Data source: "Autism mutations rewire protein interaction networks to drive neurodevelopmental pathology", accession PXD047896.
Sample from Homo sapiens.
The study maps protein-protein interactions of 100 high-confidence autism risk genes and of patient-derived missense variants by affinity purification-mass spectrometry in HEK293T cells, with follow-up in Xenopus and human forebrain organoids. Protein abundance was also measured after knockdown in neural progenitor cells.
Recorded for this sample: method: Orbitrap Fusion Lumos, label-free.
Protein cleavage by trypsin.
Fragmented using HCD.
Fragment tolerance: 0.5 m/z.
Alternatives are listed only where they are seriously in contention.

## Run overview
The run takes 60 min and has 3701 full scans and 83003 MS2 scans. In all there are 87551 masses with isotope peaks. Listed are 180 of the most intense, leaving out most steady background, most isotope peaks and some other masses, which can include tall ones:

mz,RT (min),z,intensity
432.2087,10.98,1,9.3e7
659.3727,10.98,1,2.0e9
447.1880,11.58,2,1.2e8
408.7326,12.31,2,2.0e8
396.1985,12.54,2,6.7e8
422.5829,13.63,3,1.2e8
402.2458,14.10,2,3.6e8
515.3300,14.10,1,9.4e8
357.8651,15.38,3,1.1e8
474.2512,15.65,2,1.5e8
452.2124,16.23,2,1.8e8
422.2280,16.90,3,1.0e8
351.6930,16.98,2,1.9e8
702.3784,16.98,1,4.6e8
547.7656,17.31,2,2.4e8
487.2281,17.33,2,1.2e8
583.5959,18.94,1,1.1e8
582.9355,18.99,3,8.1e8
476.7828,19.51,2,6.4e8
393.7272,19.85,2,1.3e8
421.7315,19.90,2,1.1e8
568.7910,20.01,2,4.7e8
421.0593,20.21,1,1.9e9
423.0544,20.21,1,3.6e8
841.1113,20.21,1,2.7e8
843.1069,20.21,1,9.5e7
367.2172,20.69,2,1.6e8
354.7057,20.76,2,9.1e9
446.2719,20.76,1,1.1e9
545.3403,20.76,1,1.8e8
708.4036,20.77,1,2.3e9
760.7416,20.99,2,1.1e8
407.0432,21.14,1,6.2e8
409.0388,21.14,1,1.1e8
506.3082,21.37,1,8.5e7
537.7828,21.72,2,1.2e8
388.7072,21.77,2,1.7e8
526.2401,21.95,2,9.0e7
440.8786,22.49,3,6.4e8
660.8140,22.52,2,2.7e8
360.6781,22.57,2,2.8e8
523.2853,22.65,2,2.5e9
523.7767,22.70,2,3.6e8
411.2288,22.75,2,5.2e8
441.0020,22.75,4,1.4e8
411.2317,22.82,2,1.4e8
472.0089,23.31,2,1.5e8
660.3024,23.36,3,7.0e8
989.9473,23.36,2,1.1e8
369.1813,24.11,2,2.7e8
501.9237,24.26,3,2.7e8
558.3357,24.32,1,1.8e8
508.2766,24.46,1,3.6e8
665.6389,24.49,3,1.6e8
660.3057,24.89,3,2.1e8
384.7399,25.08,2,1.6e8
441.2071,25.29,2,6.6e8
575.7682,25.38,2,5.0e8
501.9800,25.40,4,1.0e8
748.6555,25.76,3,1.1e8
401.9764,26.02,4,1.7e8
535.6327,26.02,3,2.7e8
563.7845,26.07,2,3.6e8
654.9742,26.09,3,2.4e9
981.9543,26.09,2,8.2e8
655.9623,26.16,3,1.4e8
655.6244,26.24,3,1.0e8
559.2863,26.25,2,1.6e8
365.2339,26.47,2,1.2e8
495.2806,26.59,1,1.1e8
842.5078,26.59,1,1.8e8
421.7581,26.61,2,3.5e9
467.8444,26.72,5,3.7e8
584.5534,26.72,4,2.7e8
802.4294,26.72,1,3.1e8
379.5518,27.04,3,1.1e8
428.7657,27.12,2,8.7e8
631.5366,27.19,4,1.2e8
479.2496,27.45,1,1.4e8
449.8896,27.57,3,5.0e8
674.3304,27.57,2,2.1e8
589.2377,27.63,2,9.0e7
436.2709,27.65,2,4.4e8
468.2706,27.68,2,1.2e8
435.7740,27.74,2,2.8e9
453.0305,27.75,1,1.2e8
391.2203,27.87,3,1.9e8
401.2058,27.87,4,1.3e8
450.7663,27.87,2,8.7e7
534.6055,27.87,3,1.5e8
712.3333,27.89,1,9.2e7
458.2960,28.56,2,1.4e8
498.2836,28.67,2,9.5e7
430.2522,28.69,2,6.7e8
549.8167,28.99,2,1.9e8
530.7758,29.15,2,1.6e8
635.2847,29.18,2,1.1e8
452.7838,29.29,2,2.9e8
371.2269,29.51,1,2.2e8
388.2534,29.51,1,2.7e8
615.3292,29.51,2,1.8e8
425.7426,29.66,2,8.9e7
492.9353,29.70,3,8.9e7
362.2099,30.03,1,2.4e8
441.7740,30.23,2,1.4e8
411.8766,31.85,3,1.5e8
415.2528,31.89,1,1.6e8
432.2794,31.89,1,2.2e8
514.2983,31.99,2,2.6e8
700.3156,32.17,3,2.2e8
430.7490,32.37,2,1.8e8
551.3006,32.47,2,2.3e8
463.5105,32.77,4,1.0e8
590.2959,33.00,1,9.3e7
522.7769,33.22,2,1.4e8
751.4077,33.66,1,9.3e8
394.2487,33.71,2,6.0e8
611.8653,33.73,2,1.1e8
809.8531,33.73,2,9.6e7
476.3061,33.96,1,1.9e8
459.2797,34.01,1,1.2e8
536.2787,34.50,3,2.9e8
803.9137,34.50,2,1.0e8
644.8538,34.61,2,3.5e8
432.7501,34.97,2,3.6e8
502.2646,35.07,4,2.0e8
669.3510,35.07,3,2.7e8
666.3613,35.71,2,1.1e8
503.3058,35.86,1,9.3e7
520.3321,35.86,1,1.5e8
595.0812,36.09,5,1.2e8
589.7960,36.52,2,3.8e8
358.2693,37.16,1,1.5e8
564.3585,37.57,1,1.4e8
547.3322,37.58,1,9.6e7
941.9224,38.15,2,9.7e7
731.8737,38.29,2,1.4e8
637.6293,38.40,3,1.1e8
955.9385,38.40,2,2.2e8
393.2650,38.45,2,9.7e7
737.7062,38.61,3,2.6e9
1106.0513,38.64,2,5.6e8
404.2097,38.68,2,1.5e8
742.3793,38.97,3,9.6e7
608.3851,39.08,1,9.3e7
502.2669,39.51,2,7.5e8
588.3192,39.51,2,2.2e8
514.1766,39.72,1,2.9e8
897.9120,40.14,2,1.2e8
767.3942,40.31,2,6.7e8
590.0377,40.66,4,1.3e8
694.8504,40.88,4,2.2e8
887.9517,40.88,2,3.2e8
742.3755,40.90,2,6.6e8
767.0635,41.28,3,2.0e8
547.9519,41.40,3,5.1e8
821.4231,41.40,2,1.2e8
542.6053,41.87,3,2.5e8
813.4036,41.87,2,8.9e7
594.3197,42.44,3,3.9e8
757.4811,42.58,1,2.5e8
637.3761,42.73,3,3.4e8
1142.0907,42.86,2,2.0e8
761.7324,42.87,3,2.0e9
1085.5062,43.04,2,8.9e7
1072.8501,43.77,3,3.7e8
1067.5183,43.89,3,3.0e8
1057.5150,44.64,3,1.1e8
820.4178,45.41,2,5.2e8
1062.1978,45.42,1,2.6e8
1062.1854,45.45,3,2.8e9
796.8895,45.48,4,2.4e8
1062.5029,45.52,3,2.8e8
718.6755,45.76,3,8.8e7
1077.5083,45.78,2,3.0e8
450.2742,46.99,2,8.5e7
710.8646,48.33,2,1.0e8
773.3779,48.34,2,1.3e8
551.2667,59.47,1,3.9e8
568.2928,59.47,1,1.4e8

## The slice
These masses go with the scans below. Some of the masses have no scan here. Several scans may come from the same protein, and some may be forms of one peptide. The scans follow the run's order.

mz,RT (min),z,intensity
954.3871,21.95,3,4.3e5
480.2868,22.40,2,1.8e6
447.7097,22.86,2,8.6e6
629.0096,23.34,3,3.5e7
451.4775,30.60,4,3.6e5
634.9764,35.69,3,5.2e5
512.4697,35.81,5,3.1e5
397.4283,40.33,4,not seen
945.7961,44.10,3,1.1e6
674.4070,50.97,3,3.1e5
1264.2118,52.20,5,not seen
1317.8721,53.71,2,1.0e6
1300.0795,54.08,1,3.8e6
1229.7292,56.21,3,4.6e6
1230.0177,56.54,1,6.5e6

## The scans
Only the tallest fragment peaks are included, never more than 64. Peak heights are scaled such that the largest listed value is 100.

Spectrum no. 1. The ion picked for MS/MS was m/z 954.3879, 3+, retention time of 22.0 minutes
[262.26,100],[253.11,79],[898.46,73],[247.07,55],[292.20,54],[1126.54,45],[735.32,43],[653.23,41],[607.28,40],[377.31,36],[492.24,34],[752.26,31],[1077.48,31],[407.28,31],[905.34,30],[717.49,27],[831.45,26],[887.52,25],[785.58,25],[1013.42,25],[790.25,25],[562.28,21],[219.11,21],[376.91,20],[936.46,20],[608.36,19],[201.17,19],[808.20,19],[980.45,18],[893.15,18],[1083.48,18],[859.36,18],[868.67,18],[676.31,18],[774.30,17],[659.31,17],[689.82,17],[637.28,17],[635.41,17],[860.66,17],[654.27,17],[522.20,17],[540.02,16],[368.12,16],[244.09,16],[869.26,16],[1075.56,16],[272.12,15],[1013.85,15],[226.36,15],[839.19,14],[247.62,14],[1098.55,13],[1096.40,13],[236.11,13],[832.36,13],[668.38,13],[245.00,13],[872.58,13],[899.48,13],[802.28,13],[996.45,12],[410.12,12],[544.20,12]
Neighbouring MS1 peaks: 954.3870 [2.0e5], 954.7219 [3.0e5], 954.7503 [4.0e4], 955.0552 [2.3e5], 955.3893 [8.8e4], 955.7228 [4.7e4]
Candidate: no peptide assigned

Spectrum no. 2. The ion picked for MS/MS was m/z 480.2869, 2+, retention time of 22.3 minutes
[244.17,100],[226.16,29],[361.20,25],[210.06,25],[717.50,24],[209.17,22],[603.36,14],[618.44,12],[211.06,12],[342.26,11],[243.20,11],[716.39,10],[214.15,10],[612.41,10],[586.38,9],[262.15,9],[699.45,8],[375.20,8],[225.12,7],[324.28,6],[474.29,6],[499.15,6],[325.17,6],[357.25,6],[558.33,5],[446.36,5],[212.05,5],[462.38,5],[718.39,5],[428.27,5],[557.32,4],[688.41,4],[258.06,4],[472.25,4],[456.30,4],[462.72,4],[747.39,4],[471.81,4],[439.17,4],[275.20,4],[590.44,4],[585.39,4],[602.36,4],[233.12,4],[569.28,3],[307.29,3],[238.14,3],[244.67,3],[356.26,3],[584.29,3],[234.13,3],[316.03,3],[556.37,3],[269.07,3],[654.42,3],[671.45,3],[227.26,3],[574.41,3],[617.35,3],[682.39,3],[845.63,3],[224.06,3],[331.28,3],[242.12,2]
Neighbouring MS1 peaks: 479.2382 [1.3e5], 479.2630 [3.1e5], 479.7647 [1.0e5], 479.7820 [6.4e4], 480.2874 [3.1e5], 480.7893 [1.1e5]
Candidate: NKVNFIPK (confidence 0.99)
Source protein: Protein FAM117B (FAM117B, Q6P1L5)
Fragment assignments:
m/z 244.17: y2
m/z 226.16: b2-NH3 or y2-H2O
m/z 717.50: y6
m/z 603.36: b5
m/z 618.44: y5
m/z 342.26: b3
m/z 243.20: b2
m/z 716.39: b6
m/z 586.38: b5-NH3
m/z 699.45: b6-NH3
m/z 225.12: b2-H2O
m/z 324.28: b3-H2O
m/z 357.25: y3
m/z 718.39: y6 isotope
m/z 428.27: a4
m/z 688.41: a6
m/z 456.30: b4
m/z 439.17: b4-NH3
m/z 585.39: b5-H2O
m/z 845.63: y7

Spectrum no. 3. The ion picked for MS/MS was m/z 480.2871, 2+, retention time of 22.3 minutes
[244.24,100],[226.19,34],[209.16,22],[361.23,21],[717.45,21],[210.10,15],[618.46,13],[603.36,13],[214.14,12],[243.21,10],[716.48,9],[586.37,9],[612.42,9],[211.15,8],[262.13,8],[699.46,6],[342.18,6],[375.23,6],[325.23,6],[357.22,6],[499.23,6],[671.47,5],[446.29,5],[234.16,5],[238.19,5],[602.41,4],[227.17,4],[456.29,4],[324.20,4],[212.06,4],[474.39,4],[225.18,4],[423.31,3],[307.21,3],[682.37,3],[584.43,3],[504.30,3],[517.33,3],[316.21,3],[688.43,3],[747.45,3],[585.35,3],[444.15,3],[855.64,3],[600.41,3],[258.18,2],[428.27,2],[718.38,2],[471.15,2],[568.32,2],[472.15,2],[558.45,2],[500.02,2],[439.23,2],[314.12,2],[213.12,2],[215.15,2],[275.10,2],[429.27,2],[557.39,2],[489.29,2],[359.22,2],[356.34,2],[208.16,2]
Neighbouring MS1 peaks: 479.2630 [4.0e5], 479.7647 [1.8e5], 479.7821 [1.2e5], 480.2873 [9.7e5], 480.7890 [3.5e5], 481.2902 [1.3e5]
The same precursor as scan 2 and at about the same time. Shared peaks include scan 2's b3, b4, b5, b6, y2, y3, y5 and y6.
Candidate: NKVNFIPK (confidence 0.99)
Source protein: Protein FAM117B (FAM117B, Q6P1L5)
Fragment assignments:
m/z 244.24: y2
m/z 226.19: y2-H2O or b2-NH3
m/z 717.45: y6
m/z 618.46: y5
m/z 603.36: b5
m/z 243.21: b2
m/z 716.48: b6
m/z 586.37: b5-NH3
m/z 342.18: b3
m/z 325.23: b3-NH3
m/z 357.22: y3
m/z 456.29: b4
m/z 324.20: b3-H2O
m/z 225.18: b2-H2O
m/z 504.30: y4
m/z 688.43: a6
m/z 600.41: y5-H2O
m/z 428.27: a4
m/z 718.38: y6 isotope
m/z 439.23: b4-NH3

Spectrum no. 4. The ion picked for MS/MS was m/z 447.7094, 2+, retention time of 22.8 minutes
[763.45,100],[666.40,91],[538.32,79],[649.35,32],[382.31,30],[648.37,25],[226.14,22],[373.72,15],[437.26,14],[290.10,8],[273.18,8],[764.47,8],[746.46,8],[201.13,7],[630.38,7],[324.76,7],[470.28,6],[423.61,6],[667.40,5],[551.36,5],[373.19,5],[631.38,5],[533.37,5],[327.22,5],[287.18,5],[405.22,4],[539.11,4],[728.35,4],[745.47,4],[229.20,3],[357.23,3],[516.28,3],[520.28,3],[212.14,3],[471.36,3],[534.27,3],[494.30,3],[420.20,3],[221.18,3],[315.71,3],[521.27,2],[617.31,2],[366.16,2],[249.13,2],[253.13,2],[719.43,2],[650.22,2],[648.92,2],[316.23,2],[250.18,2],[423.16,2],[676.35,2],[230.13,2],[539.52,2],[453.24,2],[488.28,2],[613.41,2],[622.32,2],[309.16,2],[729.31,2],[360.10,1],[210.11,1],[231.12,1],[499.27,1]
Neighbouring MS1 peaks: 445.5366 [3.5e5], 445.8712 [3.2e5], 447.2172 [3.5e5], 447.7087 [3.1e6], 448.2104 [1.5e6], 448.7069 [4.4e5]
Candidate: MPSGEFAR (confidence 0.45)
Source protein: Proliferating cell nuclear antigen (PCNA, P12004), if the peptide is right
Fragment assignments:
m/z 763.45: y7
m/z 666.40: y6
m/z 649.35: b6
m/z 382.31: y7++
m/z 648.37: y6-H2O
m/z 290.10: y5++
m/z 764.47: y7 isotope
m/z 746.46: y7-NH3
m/z 201.13: a2
m/z 667.40: y6 isotope
m/z 373.19: b4
m/z 745.47: y7-H2O
m/z 650.22: b6 isotope
m/z 316.23: b3

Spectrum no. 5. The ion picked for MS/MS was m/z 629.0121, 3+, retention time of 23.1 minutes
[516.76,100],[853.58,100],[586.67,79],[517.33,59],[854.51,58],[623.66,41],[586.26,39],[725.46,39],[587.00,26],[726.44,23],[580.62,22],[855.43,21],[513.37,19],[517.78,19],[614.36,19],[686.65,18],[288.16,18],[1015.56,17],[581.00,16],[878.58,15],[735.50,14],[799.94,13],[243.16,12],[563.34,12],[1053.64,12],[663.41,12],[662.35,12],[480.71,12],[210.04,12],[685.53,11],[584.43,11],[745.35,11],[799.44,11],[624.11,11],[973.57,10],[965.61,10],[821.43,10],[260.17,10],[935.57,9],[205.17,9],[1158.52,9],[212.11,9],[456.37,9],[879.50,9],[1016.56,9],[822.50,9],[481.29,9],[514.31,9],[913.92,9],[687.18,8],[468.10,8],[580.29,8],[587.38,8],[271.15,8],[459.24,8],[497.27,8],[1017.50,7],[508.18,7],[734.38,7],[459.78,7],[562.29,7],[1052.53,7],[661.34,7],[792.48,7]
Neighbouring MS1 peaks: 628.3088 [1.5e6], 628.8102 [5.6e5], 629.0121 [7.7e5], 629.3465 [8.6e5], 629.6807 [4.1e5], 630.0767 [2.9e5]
Candidate: not identified

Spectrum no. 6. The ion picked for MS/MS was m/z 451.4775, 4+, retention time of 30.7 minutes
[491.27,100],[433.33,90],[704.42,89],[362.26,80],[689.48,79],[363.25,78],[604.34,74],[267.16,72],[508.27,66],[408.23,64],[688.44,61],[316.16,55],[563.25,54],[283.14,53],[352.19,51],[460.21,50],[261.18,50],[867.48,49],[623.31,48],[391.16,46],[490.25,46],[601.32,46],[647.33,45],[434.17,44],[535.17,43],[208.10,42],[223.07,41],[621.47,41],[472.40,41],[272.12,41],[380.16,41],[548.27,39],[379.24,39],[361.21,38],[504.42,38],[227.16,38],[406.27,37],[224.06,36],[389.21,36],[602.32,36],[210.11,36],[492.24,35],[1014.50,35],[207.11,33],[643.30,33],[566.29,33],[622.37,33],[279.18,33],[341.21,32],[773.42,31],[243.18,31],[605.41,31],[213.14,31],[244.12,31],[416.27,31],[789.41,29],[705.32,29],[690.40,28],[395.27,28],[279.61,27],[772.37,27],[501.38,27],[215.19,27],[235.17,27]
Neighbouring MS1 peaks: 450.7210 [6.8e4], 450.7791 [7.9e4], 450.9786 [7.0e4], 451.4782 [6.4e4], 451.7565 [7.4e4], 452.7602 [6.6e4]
Candidate: QLHEIPAFYCPDKNK (confidence 0.99)
Source protein: Protein FAM117B (FAM117B, Q6P1L5)
Fragment assignments:
m/z 704.42: y6
m/z 508.27: b4
m/z 261.18: y2
m/z 867.48: y7
m/z 601.32: y5
m/z 379.24: b3
m/z 504.42: y4
m/z 389.21: y3
m/z 1014.50: y8
m/z 243.18: y2-H2O
m/z 789.41: b7
m/z 705.32: y6 isotope
m/z 395.27: b7++

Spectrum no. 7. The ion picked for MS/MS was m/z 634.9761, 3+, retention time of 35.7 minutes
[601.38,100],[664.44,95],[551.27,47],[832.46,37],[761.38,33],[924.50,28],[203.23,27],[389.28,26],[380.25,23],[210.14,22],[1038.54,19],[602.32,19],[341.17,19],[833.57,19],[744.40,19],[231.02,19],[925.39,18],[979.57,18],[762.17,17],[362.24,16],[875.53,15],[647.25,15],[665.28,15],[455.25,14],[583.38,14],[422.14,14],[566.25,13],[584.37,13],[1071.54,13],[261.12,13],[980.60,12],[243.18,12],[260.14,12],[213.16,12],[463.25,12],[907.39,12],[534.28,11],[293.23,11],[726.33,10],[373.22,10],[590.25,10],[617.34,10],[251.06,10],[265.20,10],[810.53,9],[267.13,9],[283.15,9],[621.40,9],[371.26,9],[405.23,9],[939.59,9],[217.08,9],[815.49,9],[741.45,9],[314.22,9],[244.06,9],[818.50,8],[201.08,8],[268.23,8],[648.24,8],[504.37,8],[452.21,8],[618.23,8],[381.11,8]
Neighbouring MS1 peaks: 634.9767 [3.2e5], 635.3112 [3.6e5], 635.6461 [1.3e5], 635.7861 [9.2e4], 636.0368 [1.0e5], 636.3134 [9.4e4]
Compared with scan 6, this peptide measures about 100.03 Da heavier. Recurring here: that scan's y2, y3, y4 and y5.
Candidate: (+43.01)-QLHEIPAFYC(+57.02)PDKNK (confidence 0.90)
Source protein: Protein FAM117B (FAM117B, Q6P1L5)
Fragment assignments:
m/z 601.38: y5
m/z 664.44: b5
m/z 551.27: b4
m/z 832.46: b7
m/z 761.38: y6 or b6
m/z 924.50: y7
m/z 389.28: y3
m/z 602.32: y5 isotope
m/z 833.57: b7 isotope
m/z 744.40: b6-NH3 or y6-NH3
m/z 925.39: y7 isotope
m/z 979.57: b8
m/z 665.28: b5 isotope
m/z 583.38: y5-H2O
m/z 1071.54: y8
m/z 261.12: y2
m/z 980.60: b8 isotope
m/z 243.18: y2-H2O
m/z 534.28: b4-NH3
m/z 267.13: b2-H2O
m/z 371.26: y3-H2O
m/z 405.23: b3-NH3
m/z 741.45: y12++
m/z 504.37: y4

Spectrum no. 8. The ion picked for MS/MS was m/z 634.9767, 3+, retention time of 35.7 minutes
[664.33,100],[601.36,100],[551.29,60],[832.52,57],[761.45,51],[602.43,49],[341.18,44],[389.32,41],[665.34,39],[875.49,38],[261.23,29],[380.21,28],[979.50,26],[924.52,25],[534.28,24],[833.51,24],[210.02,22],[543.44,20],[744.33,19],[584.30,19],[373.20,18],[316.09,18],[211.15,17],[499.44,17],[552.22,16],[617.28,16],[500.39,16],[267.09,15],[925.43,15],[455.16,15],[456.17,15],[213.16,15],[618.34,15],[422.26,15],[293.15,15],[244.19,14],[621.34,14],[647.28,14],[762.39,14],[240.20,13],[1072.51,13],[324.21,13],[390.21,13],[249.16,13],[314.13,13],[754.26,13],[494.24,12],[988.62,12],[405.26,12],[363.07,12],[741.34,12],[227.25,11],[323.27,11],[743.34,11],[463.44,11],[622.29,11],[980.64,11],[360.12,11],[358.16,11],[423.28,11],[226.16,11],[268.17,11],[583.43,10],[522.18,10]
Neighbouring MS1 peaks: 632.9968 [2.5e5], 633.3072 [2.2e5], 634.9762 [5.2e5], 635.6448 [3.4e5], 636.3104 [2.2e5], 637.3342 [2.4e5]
The same precursor as scan 7 and at about the same time. Recurring here: scan 7's b5, b7, b8, y2, y3, y5, y7 and y12++.
Candidate: (+43.01)-QLHEIPAFYC(+57.02)PDKNK (confidence 0.85)
Source protein: Protein FAM117B (FAM117B, Q6P1L5)
Fragment assignments:
m/z 664.33: b5
m/z 601.36: y5
m/z 551.29: b4
m/z 832.52: b7
m/z 761.45: y6 or b6
m/z 602.43: y5 isotope
m/z 389.32: y3
m/z 665.34: b5 isotope
m/z 261.23: y2
m/z 979.50: b8
m/z 924.52: y7
m/z 534.28: b4-NH3
m/z 833.51: b7 isotope
m/z 552.22: b4 isotope
m/z 925.43: y7 isotope
m/z 422.26: b3
m/z 244.19: y2-NH3
m/z 390.21: y3 isotope
m/z 405.26: b3-NH3
m/z 741.34: y12++
m/z 743.34: b6-H2O or y6-H2O
m/z 980.64: b8 isotope

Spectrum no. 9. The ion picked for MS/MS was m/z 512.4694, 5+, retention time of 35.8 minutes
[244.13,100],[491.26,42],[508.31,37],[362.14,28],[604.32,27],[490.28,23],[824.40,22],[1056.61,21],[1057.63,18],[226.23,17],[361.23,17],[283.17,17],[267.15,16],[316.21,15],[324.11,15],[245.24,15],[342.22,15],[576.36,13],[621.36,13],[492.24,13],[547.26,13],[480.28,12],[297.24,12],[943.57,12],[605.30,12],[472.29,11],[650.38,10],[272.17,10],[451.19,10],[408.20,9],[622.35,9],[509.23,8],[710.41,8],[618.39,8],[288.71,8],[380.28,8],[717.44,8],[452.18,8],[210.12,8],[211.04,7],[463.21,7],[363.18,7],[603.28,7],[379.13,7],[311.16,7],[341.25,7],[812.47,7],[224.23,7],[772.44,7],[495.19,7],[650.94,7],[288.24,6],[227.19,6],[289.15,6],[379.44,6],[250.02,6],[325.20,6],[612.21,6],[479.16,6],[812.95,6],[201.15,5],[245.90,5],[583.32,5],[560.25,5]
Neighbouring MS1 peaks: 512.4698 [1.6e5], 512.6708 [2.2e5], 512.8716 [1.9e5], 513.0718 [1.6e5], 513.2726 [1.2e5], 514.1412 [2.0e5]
Compared with scan 3, this peptide measures about 1598.75 Da heavier. Shared peaks include scan 3's y2, y5 and y6.
Candidate: QLHEIPAFYC(+57.02)PDKNKVNFIPK (confidence 0.90)
Source protein: Protein FAM117B (FAM117B, Q6P1L5)
Fragment assignments:
m/z 244.13: y2
m/z 491.26: b4-NH3
m/z 508.31: b4
m/z 362.14: b3-NH3
m/z 604.32: b5-NH3
m/z 490.28: b4-H2O
m/z 226.23: y2-H2O
m/z 361.23: b3-H2O
m/z 621.36: b5
m/z 492.24: b4-NH3 isotope
m/z 480.28: y8++ or a4
m/z 605.30: b5-NH3 isotope
m/z 650.38: y11++
m/z 618.39: y5
m/z 717.44: y6
m/z 363.18: b3-NH3 isotope
m/z 603.28: b5-H2O
m/z 379.13: b3
m/z 311.16: b5++
m/z 224.23: b2-H2O

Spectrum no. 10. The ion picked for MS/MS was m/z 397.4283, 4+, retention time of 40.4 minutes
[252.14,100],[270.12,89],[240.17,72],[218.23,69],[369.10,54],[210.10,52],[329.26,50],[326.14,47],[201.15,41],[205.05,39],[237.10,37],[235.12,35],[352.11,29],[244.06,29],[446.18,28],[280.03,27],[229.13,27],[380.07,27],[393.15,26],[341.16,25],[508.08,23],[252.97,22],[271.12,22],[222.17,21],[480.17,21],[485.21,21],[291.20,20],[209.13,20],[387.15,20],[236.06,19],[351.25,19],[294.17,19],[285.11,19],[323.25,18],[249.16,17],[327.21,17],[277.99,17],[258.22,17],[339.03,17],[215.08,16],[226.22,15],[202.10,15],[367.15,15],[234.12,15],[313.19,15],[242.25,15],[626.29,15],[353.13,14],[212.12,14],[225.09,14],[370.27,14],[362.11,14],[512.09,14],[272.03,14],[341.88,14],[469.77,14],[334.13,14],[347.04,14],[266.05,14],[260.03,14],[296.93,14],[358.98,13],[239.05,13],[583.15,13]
Candidate: no reliable match

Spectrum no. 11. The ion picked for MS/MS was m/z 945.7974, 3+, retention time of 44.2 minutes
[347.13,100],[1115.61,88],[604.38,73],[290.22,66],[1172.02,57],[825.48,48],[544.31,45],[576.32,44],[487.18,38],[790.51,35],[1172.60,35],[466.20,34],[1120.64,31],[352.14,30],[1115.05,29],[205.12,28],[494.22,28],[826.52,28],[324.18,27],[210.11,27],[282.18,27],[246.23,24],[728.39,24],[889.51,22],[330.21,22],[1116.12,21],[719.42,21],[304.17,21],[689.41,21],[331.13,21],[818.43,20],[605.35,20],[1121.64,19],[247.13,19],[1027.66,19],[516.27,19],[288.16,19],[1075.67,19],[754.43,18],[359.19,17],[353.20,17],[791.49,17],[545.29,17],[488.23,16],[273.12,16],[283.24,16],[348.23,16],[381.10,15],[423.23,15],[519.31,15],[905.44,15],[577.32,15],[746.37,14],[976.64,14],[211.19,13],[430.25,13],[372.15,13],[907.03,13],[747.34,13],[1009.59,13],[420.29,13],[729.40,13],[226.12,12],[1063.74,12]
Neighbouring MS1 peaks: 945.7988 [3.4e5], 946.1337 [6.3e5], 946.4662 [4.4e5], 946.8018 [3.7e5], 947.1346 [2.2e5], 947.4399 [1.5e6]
Candidate: TTPPSVYPLAPGC(+57.02)GDTTGSSVTLGC(+57.02)LVK (confidence 0.90)
Fragment assignments:
m/z 825.48: b8-H2O
m/z 576.32: y5
m/z 790.51: y7
m/z 466.20: b5-H2O
m/z 1120.64: y11
m/z 826.52: b8-H2O isotope
m/z 282.18: b3-H2O
m/z 246.23: y2
m/z 728.39: b7-H2O
m/z 889.51: y8
m/z 719.42: y14++
m/z 689.41: y6
m/z 1121.64: y11 isotope
m/z 1027.66: b10
m/z 359.19: y3
m/z 791.49: y7 isotope
m/z 519.31: y4
m/z 577.32: y5 isotope
m/z 746.37: b7
m/z 976.64: y9
m/z 1009.59: b10-H2O
m/z 729.40: b7-H2O isotope
m/z 1063.74: y10

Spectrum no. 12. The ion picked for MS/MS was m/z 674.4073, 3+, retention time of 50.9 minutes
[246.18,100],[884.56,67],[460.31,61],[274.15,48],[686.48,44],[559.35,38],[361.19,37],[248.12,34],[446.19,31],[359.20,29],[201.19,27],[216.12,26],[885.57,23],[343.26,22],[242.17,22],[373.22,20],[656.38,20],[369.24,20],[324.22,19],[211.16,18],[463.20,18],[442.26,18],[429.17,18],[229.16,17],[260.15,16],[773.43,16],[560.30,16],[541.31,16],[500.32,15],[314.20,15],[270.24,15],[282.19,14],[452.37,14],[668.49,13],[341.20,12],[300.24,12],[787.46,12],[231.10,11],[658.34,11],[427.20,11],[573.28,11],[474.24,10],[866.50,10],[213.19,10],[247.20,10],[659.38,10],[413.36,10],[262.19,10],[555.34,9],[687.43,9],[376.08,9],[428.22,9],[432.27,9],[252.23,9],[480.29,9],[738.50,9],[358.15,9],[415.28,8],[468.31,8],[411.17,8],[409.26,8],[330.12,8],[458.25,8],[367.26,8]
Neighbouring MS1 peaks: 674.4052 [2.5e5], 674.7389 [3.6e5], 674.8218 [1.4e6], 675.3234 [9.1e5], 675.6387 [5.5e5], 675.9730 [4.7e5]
Candidate: C(+57.02)LVSILKPLLPTPDLTLK (confidence 0.99)
Source protein: Protein FAM117B (FAM117B, Q6P1L5)
Fragment assignments:
m/z 246.18: a2
m/z 884.56: y8
m/z 460.31: b4
m/z 274.15: b2
m/z 686.48: y6
m/z 361.19: y3
m/z 446.19: y12+++
m/z 885.57: y8 isotope
m/z 343.26: y3-H2O
m/z 373.22: b3
m/z 442.26: b4-H2O
m/z 260.15: y2
m/z 787.46: y7
m/z 573.28: b5
m/z 866.50: y8-H2O
m/z 555.34: b5-H2O
m/z 687.43: y6 isotope
m/z 432.27: a4

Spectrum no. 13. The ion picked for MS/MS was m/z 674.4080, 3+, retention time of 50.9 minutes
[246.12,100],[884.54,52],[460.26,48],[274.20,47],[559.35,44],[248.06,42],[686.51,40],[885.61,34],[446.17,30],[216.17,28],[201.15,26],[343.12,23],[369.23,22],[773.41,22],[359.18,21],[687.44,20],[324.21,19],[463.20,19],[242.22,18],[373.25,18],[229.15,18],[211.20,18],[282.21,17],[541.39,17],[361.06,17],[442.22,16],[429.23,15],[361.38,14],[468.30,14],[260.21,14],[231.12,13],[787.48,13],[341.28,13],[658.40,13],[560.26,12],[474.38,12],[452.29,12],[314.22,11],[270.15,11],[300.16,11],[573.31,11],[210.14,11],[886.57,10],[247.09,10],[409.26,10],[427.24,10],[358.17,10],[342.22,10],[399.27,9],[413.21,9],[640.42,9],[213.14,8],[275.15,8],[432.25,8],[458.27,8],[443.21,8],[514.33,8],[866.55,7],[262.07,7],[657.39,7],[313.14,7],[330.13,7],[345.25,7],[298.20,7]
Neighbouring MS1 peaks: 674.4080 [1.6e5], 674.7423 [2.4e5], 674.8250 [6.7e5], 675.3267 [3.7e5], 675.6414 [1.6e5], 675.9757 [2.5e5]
The same precursor as scan 12 and at about the same time. Shared peaks include that scan's b3, b4, b5, y2, y3, y6, y7 and y8.
Candidate: C(+57.02)LVSILKPLLPTPDLTLK (confidence 0.99)
Source protein: Protein FAM117B (FAM117B, Q6P1L5)
Fragment assignments:
m/z 246.12: a2
m/z 884.54: y8
m/z 460.26: b4
m/z 274.20: b2
m/z 686.51: y6
m/z 885.61: y8 isotope
m/z 687.44: y6 isotope
m/z 242.22: y2-H2O
m/z 373.25: b3
m/z 442.22: b4-H2O
m/z 361.38: y3
m/z 260.21: y2
m/z 787.48: y7
m/z 474.38: y4
m/z 573.31: b5
m/z 432.25: a4
m/z 866.55: y8-H2O
m/z 345.25: a3

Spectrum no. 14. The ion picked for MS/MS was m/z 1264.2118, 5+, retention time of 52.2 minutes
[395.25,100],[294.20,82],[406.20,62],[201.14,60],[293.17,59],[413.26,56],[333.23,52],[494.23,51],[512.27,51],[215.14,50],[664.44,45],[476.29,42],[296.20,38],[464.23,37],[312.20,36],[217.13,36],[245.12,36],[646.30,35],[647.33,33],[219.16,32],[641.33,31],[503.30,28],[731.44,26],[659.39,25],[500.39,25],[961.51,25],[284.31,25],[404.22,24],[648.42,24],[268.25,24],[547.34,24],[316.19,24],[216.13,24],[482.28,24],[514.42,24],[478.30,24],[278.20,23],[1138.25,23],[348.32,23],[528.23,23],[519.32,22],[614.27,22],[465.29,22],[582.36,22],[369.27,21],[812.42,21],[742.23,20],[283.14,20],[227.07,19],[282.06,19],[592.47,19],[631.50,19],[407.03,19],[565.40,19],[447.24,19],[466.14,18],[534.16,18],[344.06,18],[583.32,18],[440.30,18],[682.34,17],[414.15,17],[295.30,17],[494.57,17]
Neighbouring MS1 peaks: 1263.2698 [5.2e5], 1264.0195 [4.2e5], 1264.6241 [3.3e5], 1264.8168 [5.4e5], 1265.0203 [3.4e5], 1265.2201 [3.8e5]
Candidate: unassigned

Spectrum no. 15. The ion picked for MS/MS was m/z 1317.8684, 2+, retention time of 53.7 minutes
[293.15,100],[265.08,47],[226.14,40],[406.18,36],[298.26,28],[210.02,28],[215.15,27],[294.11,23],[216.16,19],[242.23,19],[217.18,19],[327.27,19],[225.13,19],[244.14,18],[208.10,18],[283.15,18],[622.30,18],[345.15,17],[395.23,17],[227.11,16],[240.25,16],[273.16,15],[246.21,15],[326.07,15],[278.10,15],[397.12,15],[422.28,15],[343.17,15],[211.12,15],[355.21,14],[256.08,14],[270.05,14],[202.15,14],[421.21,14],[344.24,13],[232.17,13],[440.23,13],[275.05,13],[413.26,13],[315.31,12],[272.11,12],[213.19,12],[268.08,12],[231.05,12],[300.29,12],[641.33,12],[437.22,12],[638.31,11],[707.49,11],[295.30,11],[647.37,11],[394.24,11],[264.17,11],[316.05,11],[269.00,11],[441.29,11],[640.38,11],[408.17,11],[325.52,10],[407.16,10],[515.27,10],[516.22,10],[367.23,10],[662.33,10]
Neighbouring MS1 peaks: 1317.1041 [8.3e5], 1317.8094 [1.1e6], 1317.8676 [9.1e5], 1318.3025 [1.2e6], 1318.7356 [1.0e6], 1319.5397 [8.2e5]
Candidate: no reliable match

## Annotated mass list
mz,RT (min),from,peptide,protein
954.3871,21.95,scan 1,unassigned,-
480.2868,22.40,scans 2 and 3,NKVNFIPK,FAM117B
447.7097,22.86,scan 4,MPSGEFAR (only a guess),"PCNA, if the peptide is right"
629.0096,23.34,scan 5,unassigned,-
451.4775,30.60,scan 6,QLHEIPAFYCPDKNK,FAM117B
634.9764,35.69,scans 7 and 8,(+43.01)-QLHEIPAFYC(+57.02)PDKNK,FAM117B
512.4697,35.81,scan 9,QLHEIPAFYC(+57.02)PDKNKVNFIPK,FAM117B
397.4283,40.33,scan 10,unassigned,-
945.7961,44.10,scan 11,TTPPSVYPLAPGC(+57.02)GDTTGSSVTLGC(+57.02)LVK,-
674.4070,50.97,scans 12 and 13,C(+57.02)LVSILKPLLPTPDLTLK,FAM117B
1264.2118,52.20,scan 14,unassigned,-
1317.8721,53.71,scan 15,unassigned,-
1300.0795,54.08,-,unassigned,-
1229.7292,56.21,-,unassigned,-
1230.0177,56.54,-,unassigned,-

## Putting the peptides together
- Scans 2, 3, 6, 7, 8, 9, 12 and 13: 4 peptides of Protein FAM117B (FAM117B, Q6P1L5). These scans cover residues 487-507 and 513-530 of its 589 residues.